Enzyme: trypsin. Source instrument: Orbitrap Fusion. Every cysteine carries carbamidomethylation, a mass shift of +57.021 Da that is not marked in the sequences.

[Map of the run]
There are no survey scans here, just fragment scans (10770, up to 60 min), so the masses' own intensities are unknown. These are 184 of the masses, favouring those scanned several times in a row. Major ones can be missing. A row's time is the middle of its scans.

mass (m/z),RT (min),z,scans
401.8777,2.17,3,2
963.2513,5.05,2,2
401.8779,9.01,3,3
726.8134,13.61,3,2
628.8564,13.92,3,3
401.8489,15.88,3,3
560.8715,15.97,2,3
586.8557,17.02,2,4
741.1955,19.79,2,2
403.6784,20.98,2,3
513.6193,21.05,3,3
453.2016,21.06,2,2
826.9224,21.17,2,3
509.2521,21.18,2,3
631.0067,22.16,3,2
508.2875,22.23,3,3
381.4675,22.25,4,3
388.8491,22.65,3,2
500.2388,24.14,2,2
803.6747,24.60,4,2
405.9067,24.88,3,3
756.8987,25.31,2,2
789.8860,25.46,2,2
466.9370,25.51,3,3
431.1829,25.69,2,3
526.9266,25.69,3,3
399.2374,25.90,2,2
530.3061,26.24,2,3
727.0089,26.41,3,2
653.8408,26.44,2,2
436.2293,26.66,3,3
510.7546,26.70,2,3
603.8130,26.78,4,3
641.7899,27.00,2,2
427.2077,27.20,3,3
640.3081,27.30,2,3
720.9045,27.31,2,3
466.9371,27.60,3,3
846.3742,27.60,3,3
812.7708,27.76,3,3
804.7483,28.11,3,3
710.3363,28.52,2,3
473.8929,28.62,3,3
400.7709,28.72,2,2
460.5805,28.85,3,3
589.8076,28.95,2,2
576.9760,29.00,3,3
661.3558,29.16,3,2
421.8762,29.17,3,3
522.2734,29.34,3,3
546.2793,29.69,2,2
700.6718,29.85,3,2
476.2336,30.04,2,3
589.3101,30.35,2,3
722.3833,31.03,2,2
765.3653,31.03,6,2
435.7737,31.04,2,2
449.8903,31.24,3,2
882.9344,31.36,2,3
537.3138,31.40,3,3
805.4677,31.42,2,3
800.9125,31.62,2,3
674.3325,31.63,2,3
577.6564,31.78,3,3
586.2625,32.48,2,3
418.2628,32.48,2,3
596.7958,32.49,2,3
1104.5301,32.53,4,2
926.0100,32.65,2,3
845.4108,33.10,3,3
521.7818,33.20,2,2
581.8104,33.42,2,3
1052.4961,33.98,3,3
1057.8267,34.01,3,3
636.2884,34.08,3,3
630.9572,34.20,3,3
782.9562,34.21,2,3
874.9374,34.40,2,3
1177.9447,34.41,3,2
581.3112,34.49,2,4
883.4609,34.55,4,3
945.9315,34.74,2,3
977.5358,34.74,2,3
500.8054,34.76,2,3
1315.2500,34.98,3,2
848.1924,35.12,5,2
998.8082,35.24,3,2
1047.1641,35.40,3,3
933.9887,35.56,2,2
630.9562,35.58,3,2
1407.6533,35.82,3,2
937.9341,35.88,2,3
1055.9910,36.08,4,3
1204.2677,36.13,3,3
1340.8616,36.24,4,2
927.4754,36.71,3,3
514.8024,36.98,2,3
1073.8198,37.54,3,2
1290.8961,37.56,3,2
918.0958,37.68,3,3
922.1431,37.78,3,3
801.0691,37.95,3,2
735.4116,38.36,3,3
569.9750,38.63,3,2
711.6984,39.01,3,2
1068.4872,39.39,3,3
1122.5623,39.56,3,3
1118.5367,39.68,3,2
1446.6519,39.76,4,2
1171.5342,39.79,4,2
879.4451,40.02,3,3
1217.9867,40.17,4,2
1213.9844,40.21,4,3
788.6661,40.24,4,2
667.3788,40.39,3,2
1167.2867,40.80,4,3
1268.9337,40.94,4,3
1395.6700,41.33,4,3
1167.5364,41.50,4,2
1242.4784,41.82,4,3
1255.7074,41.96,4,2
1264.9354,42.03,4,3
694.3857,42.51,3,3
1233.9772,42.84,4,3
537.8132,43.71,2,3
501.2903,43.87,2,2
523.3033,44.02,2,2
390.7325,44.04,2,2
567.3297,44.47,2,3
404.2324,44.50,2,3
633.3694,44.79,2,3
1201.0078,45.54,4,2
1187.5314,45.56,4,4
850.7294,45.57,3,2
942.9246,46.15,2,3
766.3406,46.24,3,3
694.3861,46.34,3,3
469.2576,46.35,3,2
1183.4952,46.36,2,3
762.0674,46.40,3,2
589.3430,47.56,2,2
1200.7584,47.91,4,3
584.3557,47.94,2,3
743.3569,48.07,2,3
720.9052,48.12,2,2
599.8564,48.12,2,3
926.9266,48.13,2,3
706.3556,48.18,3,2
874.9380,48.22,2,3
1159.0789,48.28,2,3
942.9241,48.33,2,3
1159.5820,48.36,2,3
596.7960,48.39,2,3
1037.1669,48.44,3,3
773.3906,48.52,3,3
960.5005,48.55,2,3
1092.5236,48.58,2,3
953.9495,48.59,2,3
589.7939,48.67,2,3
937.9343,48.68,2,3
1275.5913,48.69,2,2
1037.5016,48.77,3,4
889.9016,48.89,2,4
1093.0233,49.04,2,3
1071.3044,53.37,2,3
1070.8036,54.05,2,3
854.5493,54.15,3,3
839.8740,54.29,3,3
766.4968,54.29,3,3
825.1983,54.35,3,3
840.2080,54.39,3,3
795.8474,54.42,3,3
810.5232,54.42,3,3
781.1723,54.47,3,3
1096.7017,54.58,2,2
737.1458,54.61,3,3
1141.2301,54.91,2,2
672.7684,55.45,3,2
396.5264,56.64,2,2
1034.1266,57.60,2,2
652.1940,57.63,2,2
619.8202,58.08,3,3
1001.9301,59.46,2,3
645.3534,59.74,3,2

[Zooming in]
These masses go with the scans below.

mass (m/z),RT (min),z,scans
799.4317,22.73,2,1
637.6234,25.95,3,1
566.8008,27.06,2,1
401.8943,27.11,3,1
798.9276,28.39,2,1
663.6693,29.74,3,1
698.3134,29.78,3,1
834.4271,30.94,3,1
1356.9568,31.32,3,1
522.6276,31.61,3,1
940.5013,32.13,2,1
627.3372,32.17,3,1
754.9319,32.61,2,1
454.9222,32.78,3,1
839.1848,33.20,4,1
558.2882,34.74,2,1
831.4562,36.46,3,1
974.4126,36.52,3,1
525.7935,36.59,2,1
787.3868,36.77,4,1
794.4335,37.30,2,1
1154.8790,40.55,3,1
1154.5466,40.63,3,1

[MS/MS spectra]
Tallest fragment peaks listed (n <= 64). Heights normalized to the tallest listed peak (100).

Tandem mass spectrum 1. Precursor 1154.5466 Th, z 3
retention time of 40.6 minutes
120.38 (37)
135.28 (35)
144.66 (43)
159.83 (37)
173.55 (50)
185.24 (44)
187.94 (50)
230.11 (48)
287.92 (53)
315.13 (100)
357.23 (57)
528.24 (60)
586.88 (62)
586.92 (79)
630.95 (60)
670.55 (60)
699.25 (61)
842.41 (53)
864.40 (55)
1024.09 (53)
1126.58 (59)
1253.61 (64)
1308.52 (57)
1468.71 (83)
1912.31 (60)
Possible peptides: {"AGADVNAQTQTGDTALTYACENGHTDVADLLLR": 0.60}
Identified fragments: 842.41 is y15++, 1253.61 is y23++, 315.13 is b4, 528.24 is b6

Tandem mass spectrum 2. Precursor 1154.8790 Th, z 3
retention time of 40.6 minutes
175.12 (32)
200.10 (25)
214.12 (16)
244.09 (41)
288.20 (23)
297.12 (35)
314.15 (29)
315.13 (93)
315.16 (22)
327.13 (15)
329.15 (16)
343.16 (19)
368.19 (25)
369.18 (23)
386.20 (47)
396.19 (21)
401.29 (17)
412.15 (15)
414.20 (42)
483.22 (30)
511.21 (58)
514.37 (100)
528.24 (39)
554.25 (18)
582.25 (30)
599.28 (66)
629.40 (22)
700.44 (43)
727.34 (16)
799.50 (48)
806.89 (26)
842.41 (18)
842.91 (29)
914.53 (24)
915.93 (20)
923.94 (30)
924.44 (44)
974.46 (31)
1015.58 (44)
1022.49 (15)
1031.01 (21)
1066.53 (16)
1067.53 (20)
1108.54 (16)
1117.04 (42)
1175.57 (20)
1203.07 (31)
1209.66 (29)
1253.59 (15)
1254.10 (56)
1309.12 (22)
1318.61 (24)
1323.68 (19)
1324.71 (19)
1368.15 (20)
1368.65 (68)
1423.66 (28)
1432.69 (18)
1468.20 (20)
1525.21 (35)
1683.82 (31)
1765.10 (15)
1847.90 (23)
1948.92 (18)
Possible peptides: {"AGADVNAQTQTGDTALTYACENGHTDVADLLLR with an M+1 precursor": 0.70, "AGADVNAQTQ(+0.98)TGDTALTYACENGHTDVADLLLR": 0.15}
Identified fragments, assuming the first: 175.12 is y1, 288.20 is y2, 401.29 is y3, 514.37 is y4, 629.40 is y5, 700.44 is y6, 799.50 is y7, 914.53 is y8, 1015.58 is y9, 1209.66 is y11, 806.89 is y14++, 1683.82 is y15, 842.41 is y15++, 923.94 is y16++, 974.46 is y17++, 1031.01 is y18++, 1066.53 is y19++, 1117.04 is y20++, 1203.07 is y22++, 1253.59 is y23++, 1368.15 is y25++, 200.10 is b3, 315.13 is b4, 414.20 is b5, 528.24 is b6, 599.28 is b7, 727.34 is b8, 1022.49 is y18-NH3++, 1108.54 is y20-NH3++, 1309.12 is y24-NH3++, 1423.66 is y26-NH3++, 297.12 is b4-H2O, 396.19 is b5-H2O, 511.21 is b6-NH3, 582.25 is b7-NH3, 386.20 is a5, 214.12 is VN internal, 244.09 is EN internal, 314.15 is NAQ internal, 329.15 is DVN internal, 343.16 is GADV internal, 842.91 is y15++ M+1, 924.44 is y16++ M+1, 1254.10 is y23++ M+1, 1368.65 is y25++ M+1

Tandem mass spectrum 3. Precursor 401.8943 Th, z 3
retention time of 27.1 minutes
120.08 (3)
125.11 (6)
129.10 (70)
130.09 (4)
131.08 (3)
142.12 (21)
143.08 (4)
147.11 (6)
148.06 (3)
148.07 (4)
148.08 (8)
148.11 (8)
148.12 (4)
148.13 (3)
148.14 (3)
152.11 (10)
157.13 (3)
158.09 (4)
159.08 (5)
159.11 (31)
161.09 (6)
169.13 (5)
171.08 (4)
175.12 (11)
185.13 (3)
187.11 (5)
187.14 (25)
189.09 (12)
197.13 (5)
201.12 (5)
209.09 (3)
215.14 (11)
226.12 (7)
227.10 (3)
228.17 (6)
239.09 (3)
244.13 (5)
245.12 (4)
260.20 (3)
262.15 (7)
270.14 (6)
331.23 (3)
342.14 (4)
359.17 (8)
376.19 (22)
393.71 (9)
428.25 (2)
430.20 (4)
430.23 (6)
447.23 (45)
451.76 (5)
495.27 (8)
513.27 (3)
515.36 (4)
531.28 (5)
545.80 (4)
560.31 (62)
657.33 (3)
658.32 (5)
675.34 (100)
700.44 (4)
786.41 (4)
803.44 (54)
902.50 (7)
Possible peptides: {"LTSVKDIANSR": 0.99}
Identified fragments: 175.12 is y1, 262.15 is y2, 376.19 is y3, 447.23 is y4, 560.31 is y5, 675.34 is y6, 803.44 is y7, 902.50 is y8, 451.76 is y8++, 495.27 is y9++, 545.80 is y10++, 215.14 is b2, 158.09 is y1-NH3, 245.12 is y2-NH3, 359.17 is y3-NH3, 430.20 is y4-NH3, 657.33 is y6-H2O, 658.32 is y6-NH3, 786.41 is y7-NH3, 393.71 is y7-NH3++, 197.13 is b2-H2O, 187.14 is a2, 157.13 is IA-CO internal, 159.11 is SV-CO internal, 161.09 is TS-CO internal, 171.08 is TS-H2O internal, 185.13 is IA internal, 187.11 is SV internal, 189.09 is TS internal, 228.17 is VK internal, 244.13 is KD internal, 428.25 is KDIA internal, 430.23 is SVKD internal

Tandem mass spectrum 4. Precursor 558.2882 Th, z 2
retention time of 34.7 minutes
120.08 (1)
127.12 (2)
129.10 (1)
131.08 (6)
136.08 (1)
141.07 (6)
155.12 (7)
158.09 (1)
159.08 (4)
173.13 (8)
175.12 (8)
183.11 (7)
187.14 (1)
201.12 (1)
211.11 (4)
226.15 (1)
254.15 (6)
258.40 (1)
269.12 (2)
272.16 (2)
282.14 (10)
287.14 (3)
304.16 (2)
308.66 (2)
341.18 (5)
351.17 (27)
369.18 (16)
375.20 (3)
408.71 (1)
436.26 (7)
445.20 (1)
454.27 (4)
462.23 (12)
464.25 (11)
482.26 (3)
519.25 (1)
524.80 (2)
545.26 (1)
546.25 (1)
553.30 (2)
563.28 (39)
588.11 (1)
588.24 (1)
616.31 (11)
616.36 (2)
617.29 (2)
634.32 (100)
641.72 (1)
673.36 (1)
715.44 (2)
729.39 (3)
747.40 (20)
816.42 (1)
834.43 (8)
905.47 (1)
Possible peptides: {"(-17.03)-QVASIATSAER": 0.99}
Identified fragments: 175.12 is y1, 304.16 is y2, 375.20 is y3, 462.23 is y4, 563.28 is y5, 634.32 is y6, 747.40 is y7, 834.43 is y8, 905.47 is y9, 211.11 is b2, 282.14 is b3, 369.18 is b4, 482.26 is b5, 553.30 is b6, 158.09 is y1-NH3, 287.14 is y2-NH3, 445.20 is y4-NH3, 545.26 is y5-H2O, 546.25 is y5-NH3, 616.31 is y6-H2O, 617.29 is y6-NH3, 308.66 is y6-H2O++, 729.39 is y7-H2O, 816.42 is y8-H2O, 408.71 is y8-H2O++, 351.17 is b4-H2O, 464.25 is b5-H2O, 183.11 is a2, 254.15 is a3, 341.18 is a4, 454.27 is a5, 131.08 is AS-CO internal, 141.07 is AS-H2O internal, 159.08 is AS internal, 173.13 is SI-CO internal, 201.12 is SI internal, 272.16 is ASI internal

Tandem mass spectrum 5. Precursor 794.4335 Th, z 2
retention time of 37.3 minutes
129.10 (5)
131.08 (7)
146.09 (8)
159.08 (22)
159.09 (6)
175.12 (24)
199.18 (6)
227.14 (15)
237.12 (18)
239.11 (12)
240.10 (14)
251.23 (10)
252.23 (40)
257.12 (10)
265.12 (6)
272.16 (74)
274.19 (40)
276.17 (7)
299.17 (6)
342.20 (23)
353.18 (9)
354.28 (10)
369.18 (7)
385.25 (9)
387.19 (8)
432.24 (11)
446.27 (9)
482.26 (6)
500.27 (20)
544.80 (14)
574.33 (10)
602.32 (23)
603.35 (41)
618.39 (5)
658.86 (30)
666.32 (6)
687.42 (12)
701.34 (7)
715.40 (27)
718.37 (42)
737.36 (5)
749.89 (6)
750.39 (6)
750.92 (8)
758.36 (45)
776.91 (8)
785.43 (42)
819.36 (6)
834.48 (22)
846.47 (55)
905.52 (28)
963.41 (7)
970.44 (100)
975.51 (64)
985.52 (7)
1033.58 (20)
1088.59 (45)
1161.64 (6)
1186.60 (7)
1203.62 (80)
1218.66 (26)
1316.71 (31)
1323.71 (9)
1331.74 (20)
Possible peptides: {"SALLDLEKDSLEVR": 0.99}
Identified fragments: 175.12 is y1, 274.19 is y2, 603.35 is y5, 718.37 is y6, 846.47 is y7, 975.51 is y8, 1088.59 is y9, 544.80 is y9++, 1203.62 is y10, 602.32 is y10++, 1316.71 is y11, 658.86 is y11++, 715.40 is y12++, 750.92 is y13++, 159.08 is b2, 272.16 is b3, 385.25 is b4, 500.27 is b5, 985.52 is b9, 1186.60 is y10-NH3, 482.26 is b5-H2O, 131.08 is a2, 785.43 is prec-H2O++, 342.20 is LLD internal

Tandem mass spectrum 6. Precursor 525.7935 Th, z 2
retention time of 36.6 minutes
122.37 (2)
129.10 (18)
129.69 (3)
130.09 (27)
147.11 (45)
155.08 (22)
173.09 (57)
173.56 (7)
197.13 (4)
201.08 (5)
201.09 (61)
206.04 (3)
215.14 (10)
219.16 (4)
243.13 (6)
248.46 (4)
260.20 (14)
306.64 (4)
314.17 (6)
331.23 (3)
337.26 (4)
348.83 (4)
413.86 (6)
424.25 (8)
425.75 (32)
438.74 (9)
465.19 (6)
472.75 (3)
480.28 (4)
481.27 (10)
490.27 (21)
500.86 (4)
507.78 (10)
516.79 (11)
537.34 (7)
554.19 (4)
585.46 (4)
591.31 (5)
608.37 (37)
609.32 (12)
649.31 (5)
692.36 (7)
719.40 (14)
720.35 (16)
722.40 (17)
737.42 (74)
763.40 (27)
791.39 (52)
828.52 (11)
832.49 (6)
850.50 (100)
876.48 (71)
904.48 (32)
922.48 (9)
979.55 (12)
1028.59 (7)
Possible peptides: {"AEIEALAALK with a sodium ion in place of a proton (+21.982 Da); the site is not settled": 0.90}
Identified fragments: 147.11 is y1, 260.20 is y2, 331.23 is y3, 737.42 is y7, 850.50 is y8, 425.75 is y8++, 979.55 is y9, 490.27 is y9++, 201.09 is b2, 314.17 is b3, 465.19 is b4, 649.31 is b6, 720.35 is b7, 791.39 is b8, 904.48 is b9, 129.10 is y1-H2O, 130.09 is y1-NH3, 719.40 is y7-H2O, 832.49 is y8-H2O, 481.27 is y9-H2O++, 173.09 is a2, 692.36 is a7, 763.40 is a8, 876.48 is a9, 516.79 is prec-H2O++, 215.14 is EI-CO internal, 243.13 is EI internal

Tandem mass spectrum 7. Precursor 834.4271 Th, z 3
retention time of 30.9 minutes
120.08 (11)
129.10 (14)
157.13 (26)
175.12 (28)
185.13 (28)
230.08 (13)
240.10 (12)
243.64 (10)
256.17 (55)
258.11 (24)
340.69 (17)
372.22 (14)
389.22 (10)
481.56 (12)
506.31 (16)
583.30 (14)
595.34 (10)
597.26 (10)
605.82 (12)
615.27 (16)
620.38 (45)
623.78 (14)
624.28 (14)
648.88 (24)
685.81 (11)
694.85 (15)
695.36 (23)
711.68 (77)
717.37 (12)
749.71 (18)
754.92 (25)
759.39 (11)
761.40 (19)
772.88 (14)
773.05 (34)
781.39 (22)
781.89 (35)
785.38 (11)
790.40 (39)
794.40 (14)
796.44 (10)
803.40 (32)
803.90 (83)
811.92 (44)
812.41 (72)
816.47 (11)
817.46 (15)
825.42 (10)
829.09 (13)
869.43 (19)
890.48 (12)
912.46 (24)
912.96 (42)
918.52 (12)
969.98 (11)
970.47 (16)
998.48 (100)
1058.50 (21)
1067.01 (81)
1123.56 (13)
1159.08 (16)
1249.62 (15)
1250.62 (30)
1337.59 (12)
Possible peptides: {"ALAIHGDKNQQDRDYVLNQFR": 0.99}
Identified fragments: 175.12 is y1, 605.82 is y9++, 912.46 is y14++, 969.98 is y15++, 998.48 is y16++, 1067.01 is y17++, 1123.56 is y18++, 1159.08 is y19++, 773.05 is y19+++, 185.13 is b2, 256.17 is b3, 506.31 is b5, 781.89 is b14++, 912.96 is b16++, 1058.50 is y17-NH3++, 772.88 is b14-H2O++, 157.13 is a2, 120.08 is F immonium, 970.47 is y15++ M+1

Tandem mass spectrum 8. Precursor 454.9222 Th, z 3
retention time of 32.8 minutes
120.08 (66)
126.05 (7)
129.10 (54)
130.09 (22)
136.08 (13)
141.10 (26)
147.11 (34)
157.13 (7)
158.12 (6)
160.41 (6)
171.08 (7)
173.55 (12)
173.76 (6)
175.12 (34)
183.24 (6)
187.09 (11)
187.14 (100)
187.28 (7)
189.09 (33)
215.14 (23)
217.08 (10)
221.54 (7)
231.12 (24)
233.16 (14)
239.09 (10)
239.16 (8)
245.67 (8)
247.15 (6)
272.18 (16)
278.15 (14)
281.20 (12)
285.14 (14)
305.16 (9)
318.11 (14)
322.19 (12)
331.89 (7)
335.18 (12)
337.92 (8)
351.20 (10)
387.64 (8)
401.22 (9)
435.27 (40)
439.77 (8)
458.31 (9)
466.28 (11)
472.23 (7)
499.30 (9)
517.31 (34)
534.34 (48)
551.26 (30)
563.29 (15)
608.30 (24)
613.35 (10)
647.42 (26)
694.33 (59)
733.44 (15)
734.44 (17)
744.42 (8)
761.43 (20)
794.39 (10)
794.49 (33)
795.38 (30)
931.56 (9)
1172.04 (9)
Possible peptides: {"SESKHFLVLFR": 0.99}
Identified fragments: 175.12 is y1, 322.19 is y2, 435.27 is y3, 534.34 is y4, 647.42 is y5, 794.49 is y6, 931.56 is y7, 466.28 is y7++, 217.08 is b2, 285.14 is b5++, 305.16 is y2-NH3, 517.31 is y4-NH3, 551.26 is b5-H2O, 189.09 is a2, 120.08 is F immonium

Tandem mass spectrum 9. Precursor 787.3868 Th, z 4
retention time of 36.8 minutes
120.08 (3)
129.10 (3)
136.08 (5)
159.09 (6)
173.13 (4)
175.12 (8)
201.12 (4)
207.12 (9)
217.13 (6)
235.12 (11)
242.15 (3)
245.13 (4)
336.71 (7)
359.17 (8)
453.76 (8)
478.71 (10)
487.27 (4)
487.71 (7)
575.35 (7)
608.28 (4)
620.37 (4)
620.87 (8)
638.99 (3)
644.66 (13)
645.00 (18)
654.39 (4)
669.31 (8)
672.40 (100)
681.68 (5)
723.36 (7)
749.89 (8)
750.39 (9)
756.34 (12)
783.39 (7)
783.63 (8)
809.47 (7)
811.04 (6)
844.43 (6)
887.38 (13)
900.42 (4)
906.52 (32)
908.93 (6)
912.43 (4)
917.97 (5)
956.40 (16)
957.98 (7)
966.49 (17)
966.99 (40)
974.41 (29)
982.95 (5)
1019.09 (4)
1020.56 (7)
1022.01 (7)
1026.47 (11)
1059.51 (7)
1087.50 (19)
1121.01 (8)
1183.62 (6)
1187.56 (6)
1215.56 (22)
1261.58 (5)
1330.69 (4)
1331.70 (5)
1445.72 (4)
Possible peptides: {"RPNWDSMSLQPFNKDFYNPHPTVLSR": 0.99}
Identified fragments: 175.12 is y1, 575.35 is y5, 672.40 is y6, 336.71 is y6++, 809.47 is y7, 906.52 is y8, 453.76 is y8++, 1020.56 is y9, 1183.62 is y10, 1330.69 is y11, 1445.72 is y12, 723.36 is y12++, 844.43 is y14++, 917.97 is y15++, 966.49 is y16++, 644.66 is y16+++, 669.31 is b5, 756.34 is b6, 887.38 is b7, 974.41 is b8, 487.71 is b8++, 1087.50 is b9, 1215.56 is b10, 608.28 is b10++, 908.93 is b15++, 1121.01 is b18++, 245.13 is y2-NH3, 654.39 is y6-H2O, 957.98 is y16-NH3++, 1022.01 is y17-NH3++, 956.40 is b8-H2O, 478.71 is b8-H2O++, 900.42 is b15-NH3++, 1059.51 is a9, 1187.56 is a10, 173.13 is SL-CO internal, 201.12 is SL internal, 207.12 is PH-CO internal, 235.12 is PH internal, 242.15 is LQ internal, 359.17 is PFN internal, 487.27 is PFNK internal, 120.08 is F immonium, 136.08 is Y immonium, 159.09 is W immonium, 645.00 is y16+++ M+1, 1331.70 is y11 M+1

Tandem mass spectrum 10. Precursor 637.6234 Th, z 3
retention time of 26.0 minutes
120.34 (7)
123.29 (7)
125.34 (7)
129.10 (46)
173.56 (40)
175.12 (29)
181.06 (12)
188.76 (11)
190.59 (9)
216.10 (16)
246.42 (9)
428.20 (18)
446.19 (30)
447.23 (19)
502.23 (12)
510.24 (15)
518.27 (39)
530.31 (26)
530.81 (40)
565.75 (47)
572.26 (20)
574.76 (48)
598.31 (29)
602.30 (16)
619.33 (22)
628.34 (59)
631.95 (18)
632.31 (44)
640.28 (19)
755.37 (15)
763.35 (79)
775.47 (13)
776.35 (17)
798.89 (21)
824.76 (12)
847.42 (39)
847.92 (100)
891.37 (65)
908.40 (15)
Possible peptides: {"HRYDGFDKEMNANASR": 0.99}
Identified fragments: 175.12 is y1, 447.23 is y4, 518.27 is y5, 632.31 is y6, 763.35 is y7, 572.26 is b4, 776.35 is b6, 891.37 is b7, 446.19 is b7++, 510.24 is b8++, 574.76 is b9++, 640.28 is b10++, 502.23 is y9-NH3++, 565.75 is b9-H2O++, 631.95 is prec-NH3+++

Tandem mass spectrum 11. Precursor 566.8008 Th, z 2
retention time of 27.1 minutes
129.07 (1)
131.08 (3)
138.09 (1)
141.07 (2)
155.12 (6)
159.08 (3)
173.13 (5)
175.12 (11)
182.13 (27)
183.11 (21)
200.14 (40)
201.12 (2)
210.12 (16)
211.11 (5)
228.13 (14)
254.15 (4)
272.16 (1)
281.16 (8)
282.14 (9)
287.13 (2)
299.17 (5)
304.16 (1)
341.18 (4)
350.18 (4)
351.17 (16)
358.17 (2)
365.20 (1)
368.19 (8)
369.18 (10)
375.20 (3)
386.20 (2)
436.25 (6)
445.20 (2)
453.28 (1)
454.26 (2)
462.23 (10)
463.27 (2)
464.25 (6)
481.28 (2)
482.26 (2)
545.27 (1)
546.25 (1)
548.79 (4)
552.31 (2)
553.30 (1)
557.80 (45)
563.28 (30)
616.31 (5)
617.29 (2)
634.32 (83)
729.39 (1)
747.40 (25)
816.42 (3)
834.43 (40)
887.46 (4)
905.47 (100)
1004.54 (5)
Compared with scan 4, the neutral mass is about 17.03 Da heavier. Shared peaks include that scan's y2, y3, y4, y5, y6, y7, y8 and y9. Moved by the same mass: that scan's b2 to 228.13, b3 to 299.17, b4 to 386.20.
Possible peptides: {"QVASIATSAER": 0.99}
Identified fragments: 175.12 is y1, 304.16 is y2, 375.20 is y3, 462.23 is y4, 563.28 is y5, 282.14 is y5++, 634.32 is y6, 747.40 is y7, 834.43 is y8, 905.47 is y9, 1004.54 is y10, 228.13 is b2, 299.17 is b3, 386.20 is b4, 287.13 is y2-NH3, 358.17 is y3-NH3, 445.20 is y4-NH3, 545.27 is y5-H2O, 546.25 is y5-NH3, 616.31 is y6-H2O, 617.29 is y6-NH3, 729.39 is y7-H2O, 365.20 is y7-H2O++, 816.42 is y8-H2O, 887.46 is y9-H2O, 210.12 is b2-H2O, 211.11 is b2-NH3, 281.16 is b3-H2O, 368.19 is b4-H2O, 369.18 is b4-NH3, 481.28 is b5-H2O, 482.26 is b5-NH3, 552.31 is b6-H2O, 553.30 is b6-NH3, 200.14 is a2, 557.80 is prec-H2O++, 131.08 is AS-CO internal, 141.07 is AS-H2O internal, 159.08 is AS internal, 173.13 is SI-CO internal, 183.11 is SI-H2O internal, 201.12 is SI internal, 254.15 is ASI-H2O internal, 272.16 is ASI internal

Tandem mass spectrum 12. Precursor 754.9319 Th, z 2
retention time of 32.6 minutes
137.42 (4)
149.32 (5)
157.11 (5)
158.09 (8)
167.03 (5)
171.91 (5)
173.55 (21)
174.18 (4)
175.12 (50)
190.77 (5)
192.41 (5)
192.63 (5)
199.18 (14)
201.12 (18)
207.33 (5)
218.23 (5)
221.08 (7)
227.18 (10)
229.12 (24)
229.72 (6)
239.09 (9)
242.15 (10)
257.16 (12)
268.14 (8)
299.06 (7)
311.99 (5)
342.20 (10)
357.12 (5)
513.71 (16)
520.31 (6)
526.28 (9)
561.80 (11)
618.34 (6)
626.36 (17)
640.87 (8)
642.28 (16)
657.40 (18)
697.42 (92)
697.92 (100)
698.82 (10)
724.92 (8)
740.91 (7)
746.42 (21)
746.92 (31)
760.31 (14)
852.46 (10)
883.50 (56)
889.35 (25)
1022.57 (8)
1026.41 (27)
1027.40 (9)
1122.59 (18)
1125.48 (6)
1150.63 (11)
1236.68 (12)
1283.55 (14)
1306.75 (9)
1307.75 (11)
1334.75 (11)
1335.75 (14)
Possible peptides: {"DLLQRPEAQAIVR": 0.99}
Identified fragments: 175.12 is y1, 657.40 is y6, 883.50 is y8, 520.31 is y9++, 640.87 is y11++, 697.42 is y12++, 229.12 is b2, 342.20 is b3, 626.36 is b5, 852.46 is b7, 526.28 is b9++, 1122.59 is b10, 561.80 is b10++, 618.34 is b11++, 1334.75 is b12, 157.11 is y1-H2O, 158.09 is y1-NH3, 257.16 is y2-NH3, 1022.57 is y9-NH3, 1150.63 is y10-NH3, 201.12 is a2, 1306.75 is a12, 746.42 is prec-NH3++, 199.18 is LL-CO internal, 227.18 is LL internal, 242.15 is LQ internal, 697.92 is y12++ M+1, 746.92 is prec-NH3++ M+1, 1307.75 is a12 M+1, 1335.75 is b12 M+1

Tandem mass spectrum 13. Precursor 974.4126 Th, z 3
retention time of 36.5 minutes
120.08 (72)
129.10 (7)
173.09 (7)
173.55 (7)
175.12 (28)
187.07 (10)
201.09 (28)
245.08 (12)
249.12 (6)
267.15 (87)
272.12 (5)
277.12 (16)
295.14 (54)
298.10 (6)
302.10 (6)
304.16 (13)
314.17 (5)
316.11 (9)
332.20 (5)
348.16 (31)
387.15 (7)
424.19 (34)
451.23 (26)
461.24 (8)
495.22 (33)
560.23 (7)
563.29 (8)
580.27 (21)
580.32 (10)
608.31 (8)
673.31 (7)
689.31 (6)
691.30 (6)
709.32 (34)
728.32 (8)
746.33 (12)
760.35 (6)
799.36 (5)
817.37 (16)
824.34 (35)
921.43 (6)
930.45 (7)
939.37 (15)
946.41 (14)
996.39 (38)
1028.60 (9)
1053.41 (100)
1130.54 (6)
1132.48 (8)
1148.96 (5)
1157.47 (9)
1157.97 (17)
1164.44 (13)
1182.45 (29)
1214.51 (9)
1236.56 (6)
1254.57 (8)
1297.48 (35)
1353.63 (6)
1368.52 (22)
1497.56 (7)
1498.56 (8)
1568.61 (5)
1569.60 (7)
Possible peptides: {"FFEALGSGDKDSVAEADEGGDDEEFER": 0.99}
Identified fragments: 175.12 is y1, 304.16 is y2, 451.23 is y3, 580.27 is y4, 709.32 is y5, 824.34 is y6, 939.37 is y7, 996.39 is y8, 1053.41 is y9, 1182.45 is y10, 1297.48 is y11, 1368.52 is y12, 1497.56 is y13, 1568.61 is y14, 1157.47 is y22++, 295.14 is b2, 424.19 is b3, 495.22 is b4, 608.31 is b5, 1254.57 is b12, 1353.63 is b13, 691.30 is y5-H2O, 1164.44 is y10-H2O, 1148.96 is y22-NH3++, 1236.56 is b12-H2O, 267.15 is a2, 173.09 is EA-CO internal, 187.07 is AD internal, 201.09 is EA internal, 245.08 is DE internal, 249.12 is FE-CO internal, 272.12 is AEA internal, 277.12 is FE internal, 298.10 is EAD-H2O internal, 302.10 is DEG internal, 314.17 is EAL internal, 316.11 is EAD internal, 348.16 is FEA internal, 387.15 is AEAD internal, 461.24 is FEAL internal, 120.08 is F immonium, 1157.97 is y22++ M+1, 1498.56 is y13 M+1

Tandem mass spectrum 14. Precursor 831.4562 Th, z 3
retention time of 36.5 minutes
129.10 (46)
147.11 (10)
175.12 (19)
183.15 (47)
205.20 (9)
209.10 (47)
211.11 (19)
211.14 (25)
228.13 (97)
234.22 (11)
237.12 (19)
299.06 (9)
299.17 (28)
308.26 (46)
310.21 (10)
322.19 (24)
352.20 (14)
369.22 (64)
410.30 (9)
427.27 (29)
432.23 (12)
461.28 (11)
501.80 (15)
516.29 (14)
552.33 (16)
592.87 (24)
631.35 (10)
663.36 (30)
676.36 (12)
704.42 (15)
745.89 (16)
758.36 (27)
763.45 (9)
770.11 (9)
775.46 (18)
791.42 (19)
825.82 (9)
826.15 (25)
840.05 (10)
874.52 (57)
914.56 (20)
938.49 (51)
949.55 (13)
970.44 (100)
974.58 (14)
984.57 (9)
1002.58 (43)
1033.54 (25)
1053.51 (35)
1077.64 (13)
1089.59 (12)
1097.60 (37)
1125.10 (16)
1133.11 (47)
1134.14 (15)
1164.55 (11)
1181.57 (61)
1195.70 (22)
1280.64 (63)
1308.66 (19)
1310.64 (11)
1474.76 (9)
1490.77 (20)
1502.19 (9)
Possible peptides: {"VQAPRPPKQPIVQDFQFFPPR": 0.99}
Identified fragments: 175.12 is y1, 369.22 is y3, 516.29 is y4, 663.36 is y5, 791.42 is y6, 938.49 is y7, 1053.51 is y8, 1181.57 is y9, 1280.64 is y10, 1490.77 is y12, 745.89 is y12++, 1097.60 is y18++, 1133.11 is y19++, 228.13 is b2, 299.17 is b3, 552.33 is b5, 874.52 is b8, 1002.58 is b9, 501.80 is b9++, 352.20 is y3-NH3, 1164.55 is y9-NH3, 211.11 is b2-NH3, 984.57 is b9-H2O, 1195.70 is b11-NH3, 974.58 is a9, 183.15 is PI-CO internal, 211.14 is PI internal, 310.21 is PIV internal, 704.42 is PRPPKQ internal

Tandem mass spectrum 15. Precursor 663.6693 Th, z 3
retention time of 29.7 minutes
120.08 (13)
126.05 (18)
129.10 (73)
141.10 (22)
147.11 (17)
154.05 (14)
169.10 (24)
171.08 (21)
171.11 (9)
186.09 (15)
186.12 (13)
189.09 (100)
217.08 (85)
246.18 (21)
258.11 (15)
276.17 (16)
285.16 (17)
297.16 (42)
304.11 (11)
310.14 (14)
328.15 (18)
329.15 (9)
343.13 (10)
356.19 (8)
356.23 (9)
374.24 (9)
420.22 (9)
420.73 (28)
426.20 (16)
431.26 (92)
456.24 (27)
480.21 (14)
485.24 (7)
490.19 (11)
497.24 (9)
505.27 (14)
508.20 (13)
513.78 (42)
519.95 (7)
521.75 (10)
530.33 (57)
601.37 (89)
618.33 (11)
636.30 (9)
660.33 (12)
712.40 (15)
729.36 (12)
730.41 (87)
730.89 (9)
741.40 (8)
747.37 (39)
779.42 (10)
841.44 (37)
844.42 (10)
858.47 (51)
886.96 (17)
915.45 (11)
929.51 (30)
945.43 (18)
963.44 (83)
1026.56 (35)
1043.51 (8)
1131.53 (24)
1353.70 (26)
Possible peptides: {"SESGFKPTEPAQEAVGQVK": 0.99}
Identified fragments: 147.11 is y1, 246.18 is y2, 374.24 is y3, 431.26 is y4, 530.33 is y5, 601.37 is y6, 730.41 is y7, 858.47 is y8, 929.51 is y9, 1026.56 is y10, 513.78 is y10++, 1353.70 is y13, 741.40 is y14++, 886.96 is y17++, 217.08 is b2, 304.11 is b3, 508.20 is b5, 636.30 is b6, 963.44 is b9, 1131.53 is b11, 129.10 is y1-H2O, 356.23 is y3-H2O, 712.40 is y7-H2O, 841.44 is y8-NH3, 420.73 is y8-H2O++, 505.27 is y10-NH3++, 343.13 is b4-H2O, 490.19 is b5-H2O, 310.14 is b6-NH3++, 945.43 is b9-H2O, 521.75 is b10-H2O++, 189.09 is a2, 480.21 is a5, 141.10 is PA-CO internal, 169.10 is PA internal, 171.11 is AV internal, 186.09 is GQ internal, 258.11 is QE internal, 276.17 is FK internal, 285.16 is VGQ internal, 297.16 is PAQ internal, 328.15 is PTE internal, 329.15 is AQE internal, 356.19 is AVGQ internal, 420.22 is SGFK internal, 426.20 is EPAQ internal, 456.24 is KPTE internal, 497.24 is PAQEA internal, 120.08 is F immonium

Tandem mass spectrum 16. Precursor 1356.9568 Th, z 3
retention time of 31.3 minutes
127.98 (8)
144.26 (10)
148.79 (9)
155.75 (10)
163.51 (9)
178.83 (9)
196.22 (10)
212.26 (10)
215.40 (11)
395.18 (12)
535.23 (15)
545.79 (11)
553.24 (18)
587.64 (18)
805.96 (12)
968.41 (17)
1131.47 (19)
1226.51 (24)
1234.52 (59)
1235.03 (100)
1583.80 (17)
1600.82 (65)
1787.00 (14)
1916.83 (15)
Possible peptides: none found

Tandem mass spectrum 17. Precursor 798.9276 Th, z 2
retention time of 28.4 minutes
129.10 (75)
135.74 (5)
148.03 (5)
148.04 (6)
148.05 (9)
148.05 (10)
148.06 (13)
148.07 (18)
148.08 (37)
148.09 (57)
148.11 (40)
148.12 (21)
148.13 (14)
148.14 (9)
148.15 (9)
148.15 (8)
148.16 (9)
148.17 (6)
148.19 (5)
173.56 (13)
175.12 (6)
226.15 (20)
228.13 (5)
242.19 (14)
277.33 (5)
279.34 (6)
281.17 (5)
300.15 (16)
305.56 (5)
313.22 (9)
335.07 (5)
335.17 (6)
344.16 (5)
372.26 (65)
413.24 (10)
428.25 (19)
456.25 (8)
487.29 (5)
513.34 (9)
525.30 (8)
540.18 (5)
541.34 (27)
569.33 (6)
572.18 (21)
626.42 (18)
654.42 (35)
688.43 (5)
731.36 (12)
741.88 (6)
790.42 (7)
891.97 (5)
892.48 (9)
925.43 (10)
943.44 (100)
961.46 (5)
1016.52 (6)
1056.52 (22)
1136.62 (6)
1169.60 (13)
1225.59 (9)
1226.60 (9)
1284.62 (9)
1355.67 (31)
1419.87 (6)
Possible peptides: {"IKADLIPDEDDPKK": 0.99}
Identified fragments: 372.26 is y3, 487.29 is y4, 731.36 is y6, 943.44 is y8, 1056.52 is y9, 1169.60 is y10, 1355.67 is y12, 242.19 is b2, 313.22 is b3, 428.25 is b4, 541.34 is b5, 654.42 is b6, 1225.59 is b11, 129.10 is y1-H2O, 925.43 is y8-H2O, 513.34 is a5, 626.42 is a6, 790.42 is prec-NH3++, 300.15 is ADL internal, 413.24 is ADLI internal, 572.18 is PDEDD internal, 1226.60 is b11 M+1

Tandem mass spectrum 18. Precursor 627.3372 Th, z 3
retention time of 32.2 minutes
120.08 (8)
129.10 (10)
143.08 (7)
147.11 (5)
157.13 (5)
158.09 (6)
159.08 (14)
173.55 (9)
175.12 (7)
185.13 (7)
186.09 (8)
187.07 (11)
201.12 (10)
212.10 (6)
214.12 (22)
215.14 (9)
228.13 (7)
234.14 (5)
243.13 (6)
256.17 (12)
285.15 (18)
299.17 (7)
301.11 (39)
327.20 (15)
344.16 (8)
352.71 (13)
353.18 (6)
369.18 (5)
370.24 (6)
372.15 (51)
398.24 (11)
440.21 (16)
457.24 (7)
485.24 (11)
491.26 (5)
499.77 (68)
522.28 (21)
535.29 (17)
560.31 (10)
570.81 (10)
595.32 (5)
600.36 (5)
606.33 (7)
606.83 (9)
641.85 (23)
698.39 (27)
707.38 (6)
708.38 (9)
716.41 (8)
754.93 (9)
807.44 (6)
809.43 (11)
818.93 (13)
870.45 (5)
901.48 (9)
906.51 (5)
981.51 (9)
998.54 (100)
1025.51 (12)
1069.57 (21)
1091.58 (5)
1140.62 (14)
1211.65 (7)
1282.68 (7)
Possible peptides: {"DANAIIAAAAPNATRPNTK": 0.99}
Identified fragments: 147.11 is y1, 716.41 is y6, 901.48 is y8, 998.54 is y9, 499.77 is y9++, 1069.57 is y10, 535.29 is y10++, 1140.62 is y11, 570.81 is y11++, 1211.65 is y12, 606.33 is y12++, 1282.68 is y13, 641.85 is y13++, 698.39 is y14++, 754.93 is y15++, 187.07 is b2, 301.11 is b3, 372.15 is b4, 485.24 is b5, 129.10 is y1-H2O, 981.51 is y9-NH3, 491.26 is y9-NH3++, 159.08 is a2, 344.16 is a4, 457.24 is a5, 143.08 is AA internal, 157.13 is AI-CO internal, 158.09 is AN-CO internal, 185.13 is AI internal, 186.09 is AN internal, 212.10 is PN internal, 214.12 is AAA internal, 256.17 is IAA internal, 285.15 is AAAA internal, 299.17 is NAI internal, 327.20 is IAAA internal, 606.83 is y12++ M+1

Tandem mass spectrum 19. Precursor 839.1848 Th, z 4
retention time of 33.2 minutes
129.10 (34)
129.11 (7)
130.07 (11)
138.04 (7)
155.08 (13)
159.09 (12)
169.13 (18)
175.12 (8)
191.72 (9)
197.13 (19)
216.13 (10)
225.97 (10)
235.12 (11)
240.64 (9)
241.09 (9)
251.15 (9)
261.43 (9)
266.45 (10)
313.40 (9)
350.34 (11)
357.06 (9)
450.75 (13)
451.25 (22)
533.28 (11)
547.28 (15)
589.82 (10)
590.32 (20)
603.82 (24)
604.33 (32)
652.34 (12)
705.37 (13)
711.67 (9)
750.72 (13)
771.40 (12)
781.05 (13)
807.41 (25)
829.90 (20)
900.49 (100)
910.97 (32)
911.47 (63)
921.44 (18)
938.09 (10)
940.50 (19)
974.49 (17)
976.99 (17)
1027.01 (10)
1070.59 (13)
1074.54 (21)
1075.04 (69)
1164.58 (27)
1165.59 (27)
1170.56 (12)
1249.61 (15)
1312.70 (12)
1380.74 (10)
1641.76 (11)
Possible peptides: {"SKKPHNQSWLPVMPNSSHLDAVPQATQISR": 0.90}
Identified fragments: 175.12 is y1, 900.49 is y8, 450.75 is y8++, 1070.59 is y10, 910.97 is y17++, 1074.54 is y20++, 216.13 is b2, 547.28 is b9++, 603.82 is b10++, 807.41 is b14-NH3++, 159.09 is W immonium, 604.33 is b10++ M+1, 911.47 is y17++ M+1

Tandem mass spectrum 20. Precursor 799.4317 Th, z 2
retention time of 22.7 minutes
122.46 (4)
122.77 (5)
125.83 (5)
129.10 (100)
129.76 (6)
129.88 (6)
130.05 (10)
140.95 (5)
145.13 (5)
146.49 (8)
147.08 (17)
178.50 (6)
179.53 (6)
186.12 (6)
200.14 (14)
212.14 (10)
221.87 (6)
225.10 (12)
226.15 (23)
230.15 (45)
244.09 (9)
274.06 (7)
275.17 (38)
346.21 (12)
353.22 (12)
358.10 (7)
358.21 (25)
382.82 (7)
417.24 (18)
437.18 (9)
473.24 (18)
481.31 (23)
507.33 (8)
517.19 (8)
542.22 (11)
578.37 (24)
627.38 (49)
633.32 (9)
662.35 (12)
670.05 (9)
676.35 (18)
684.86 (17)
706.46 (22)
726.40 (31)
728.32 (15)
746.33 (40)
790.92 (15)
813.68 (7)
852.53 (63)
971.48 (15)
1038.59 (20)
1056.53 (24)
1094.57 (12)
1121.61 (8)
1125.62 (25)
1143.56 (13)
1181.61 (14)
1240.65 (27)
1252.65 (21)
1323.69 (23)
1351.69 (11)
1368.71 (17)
Possible peptides: {"TKQDSGEPKPLAAKQ": 0.99}
Identified fragments: 147.08 is y1, 275.17 is y2, 346.21 is y3, 417.24 is y4, 627.38 is y6, 852.53 is y8, 1038.59 is y10, 1125.62 is y11, 1240.65 is y12, 1368.71 is y13, 684.86 is y13++, 230.15 is b2, 358.21 is b3, 473.24 is b4, 746.33 is b7, 971.48 is b9, 1181.61 is b11, 1252.65 is b12, 1323.69 is b13, 662.35 is b13++, 726.40 is b14++, 130.05 is y1-NH3, 1351.69 is y13-NH3, 676.35 is y13-NH3++, 212.14 is b2-H2O, 728.32 is b7-H2O, 790.92 is prec-NH3++, 200.14 is AK internal, 226.15 is PK internal, 244.09 is QD internal, 353.22 is PLAA internal, 481.31 is PLAAK internal, 507.33 is PKPLA internal, 578.37 is PKPLAA internal

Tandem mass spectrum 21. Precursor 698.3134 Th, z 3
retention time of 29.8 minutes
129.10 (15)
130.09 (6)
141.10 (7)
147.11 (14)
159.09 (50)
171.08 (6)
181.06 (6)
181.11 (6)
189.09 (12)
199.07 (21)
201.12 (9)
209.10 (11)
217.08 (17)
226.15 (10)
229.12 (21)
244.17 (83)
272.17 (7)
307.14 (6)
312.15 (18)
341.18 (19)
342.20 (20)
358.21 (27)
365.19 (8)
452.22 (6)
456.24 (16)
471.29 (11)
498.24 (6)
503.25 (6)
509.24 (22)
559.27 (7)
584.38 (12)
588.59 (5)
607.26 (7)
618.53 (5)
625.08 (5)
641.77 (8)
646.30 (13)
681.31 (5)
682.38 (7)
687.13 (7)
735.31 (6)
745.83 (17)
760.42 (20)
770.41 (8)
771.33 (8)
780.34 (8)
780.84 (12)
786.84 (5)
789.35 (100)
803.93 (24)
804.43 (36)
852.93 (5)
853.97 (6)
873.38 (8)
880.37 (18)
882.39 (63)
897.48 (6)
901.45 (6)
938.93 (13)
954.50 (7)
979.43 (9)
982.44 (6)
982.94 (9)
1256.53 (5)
Possible peptides: {"ESLWSEEDRDSIHGSSMK": 0.99}
Identified fragments: 147.11 is y1, 365.19 is y3, 452.22 is y4, 509.24 is y5, 646.30 is y6, 559.27 is y10++, 681.31 is y12++, 745.83 is y13++, 789.35 is y14++, 882.39 is y15++, 588.59 is y15+++, 938.93 is y16++, 982.44 is y17++, 217.08 is b2, 129.10 is y1-H2O, 130.09 is y1-NH3, 780.34 is y14-H2O++, 780.84 is y14-NH3++, 873.38 is y15-H2O++, 199.07 is b2-H2O, 312.15 is b3-H2O, 498.24 is b4-H2O, 189.09 is a2, 201.12 is SL internal, 159.09 is W immonium, 982.94 is y17++ M+1

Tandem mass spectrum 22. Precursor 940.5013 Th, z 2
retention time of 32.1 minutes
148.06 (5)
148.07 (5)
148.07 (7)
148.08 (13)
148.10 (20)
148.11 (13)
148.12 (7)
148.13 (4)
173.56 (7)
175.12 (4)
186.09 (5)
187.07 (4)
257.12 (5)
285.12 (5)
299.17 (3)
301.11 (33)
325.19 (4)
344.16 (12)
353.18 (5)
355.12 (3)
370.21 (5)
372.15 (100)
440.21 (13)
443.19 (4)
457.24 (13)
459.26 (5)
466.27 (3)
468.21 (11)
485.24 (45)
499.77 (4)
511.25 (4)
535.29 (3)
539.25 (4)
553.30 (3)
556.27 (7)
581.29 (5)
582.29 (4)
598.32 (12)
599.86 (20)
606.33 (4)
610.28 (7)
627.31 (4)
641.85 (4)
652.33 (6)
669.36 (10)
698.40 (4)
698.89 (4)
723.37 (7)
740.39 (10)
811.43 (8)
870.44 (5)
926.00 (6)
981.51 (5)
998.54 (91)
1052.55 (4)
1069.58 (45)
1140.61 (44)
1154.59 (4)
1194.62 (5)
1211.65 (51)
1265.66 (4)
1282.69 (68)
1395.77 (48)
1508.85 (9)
Same neutral mass as scan 18, at another charge and at about the same time. Shared peaks include scan 18's y9++, y10, y10++, y11, y12, y12++, y13 and y13++.
Possible peptides: {"DANAIIAAAAPNATRPNTK": 0.99}
Identified fragments: 459.26 is y4, 998.54 is y9, 499.77 is y9++, 1069.58 is y10, 535.29 is y10++, 1140.61 is y11, 1211.65 is y12, 606.33 is y12++, 1282.69 is y13, 641.85 is y13++, 1395.77 is y14, 1508.85 is y15, 187.07 is b2, 301.11 is b3, 372.15 is b4, 485.24 is b5, 598.32 is b6, 669.36 is b7, 740.39 is b8, 811.43 is b9, 981.51 is y9-NH3, 1052.55 is y10-NH3, 1194.62 is y12-NH3, 355.12 is b4-NH3, 468.21 is b5-NH3, 581.29 is b6-NH3, 652.33 is b7-NH3, 723.37 is b8-NH3, 344.16 is a4, 457.24 is a5, 186.09 is AN internal, 257.12 is ANA internal, 299.17 is NAI internal, 370.21 is ANAI internal

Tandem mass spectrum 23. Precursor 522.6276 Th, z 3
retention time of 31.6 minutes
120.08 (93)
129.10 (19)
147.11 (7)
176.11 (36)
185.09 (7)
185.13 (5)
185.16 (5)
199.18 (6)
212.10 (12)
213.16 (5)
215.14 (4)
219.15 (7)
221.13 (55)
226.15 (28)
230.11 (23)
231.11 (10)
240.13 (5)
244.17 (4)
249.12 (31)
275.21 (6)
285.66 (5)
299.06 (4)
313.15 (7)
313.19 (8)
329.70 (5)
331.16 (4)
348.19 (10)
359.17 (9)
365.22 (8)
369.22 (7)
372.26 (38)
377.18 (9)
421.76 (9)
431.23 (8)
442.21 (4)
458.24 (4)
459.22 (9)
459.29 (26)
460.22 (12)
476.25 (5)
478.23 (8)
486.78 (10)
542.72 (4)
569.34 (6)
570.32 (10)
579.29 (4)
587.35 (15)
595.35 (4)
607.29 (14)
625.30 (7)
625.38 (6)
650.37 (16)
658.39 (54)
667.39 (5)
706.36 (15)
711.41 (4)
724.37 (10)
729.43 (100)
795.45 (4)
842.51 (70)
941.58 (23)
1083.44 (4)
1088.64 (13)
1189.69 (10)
Possible peptides: {"FTQTFVLAAQSPKK": 0.99}
Identified fragments: 147.11 is y1, 275.21 is y2, 372.26 is y3, 459.29 is y4, 587.35 is y5, 658.39 is y6, 329.70 is y6++, 729.43 is y7, 365.22 is y7++, 842.51 is y8, 421.76 is y8++, 941.58 is y9, 1088.64 is y10, 1189.69 is y11, 595.35 is y11++, 249.12 is b2, 377.18 is b3, 478.23 is b4, 625.30 is b5, 724.37 is b6, 129.10 is y1-H2O, 569.34 is y5-H2O, 570.32 is y5-NH3, 285.66 is y5-NH3++, 711.41 is y7-H2O, 650.37 is y12-H2O++, 231.11 is b2-H2O, 359.17 is b3-H2O, 460.22 is b4-H2O, 607.29 is b5-H2O, 706.36 is b6-H2O, 221.13 is a2, 185.09 is SP internal, 185.13 is LA internal, 185.16 is VL-CO internal, 212.10 is TQ-H2O internal, 213.16 is VL internal, 226.15 is PK internal, 230.11 is TQ internal, 313.15 is QSP internal, 313.19 is SPK internal, 331.16 is TQT internal, 348.19 is TFV internal, 476.25 is QTFV internal, 120.08 is F immonium

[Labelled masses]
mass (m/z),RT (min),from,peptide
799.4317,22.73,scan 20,TKQDSGEPKPLAAKQ
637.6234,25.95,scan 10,HRYDGFDKEMNANASR
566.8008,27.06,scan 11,QVASIATSAER
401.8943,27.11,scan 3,LTSVKDIANSR
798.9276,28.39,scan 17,IKADLIPDEDDPKK
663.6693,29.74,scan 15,SESGFKPTEPAQEAVGQVK
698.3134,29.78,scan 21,ESLWSEEDRDSIHGSSMK
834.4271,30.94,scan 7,ALAIHGDKNQQDRDYVLNQFR
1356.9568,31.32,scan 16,unlabelled
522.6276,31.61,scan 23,FTQTFVLAAQSPKK
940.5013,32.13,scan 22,DANAIIAAAAPNATRPNTK
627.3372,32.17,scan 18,DANAIIAAAAPNATRPNTK
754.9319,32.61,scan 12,DLLQRPEAQAIVR
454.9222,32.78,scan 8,SESKHFLVLFR
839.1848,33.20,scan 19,SKKPHNQSWLPVMPNSSHLDAVPQATQISR
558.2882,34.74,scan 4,(-17.03)-QVASIATSAER
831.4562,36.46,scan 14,VQAPRPPKQPIVQDFQFFPPR
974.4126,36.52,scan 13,FFEALGSGDKDSVAEADEGGDDEEFER
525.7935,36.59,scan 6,AEIEALAALK with a sodium ion in place of a proton (+21.982 Da); the site is not settled
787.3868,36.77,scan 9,RPNWDSMSLQPFNKDFYNPHPTVLSR
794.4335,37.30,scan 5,SALLDLEKDSLEVR
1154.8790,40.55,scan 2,AGADVNAQTQTGDTALTYACENGHTDVADLLLR with an M+1 precursor (uncertain)
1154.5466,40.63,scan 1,AGADVNAQTQTGDTALTYACENGHTDVADLLLR (uncertain)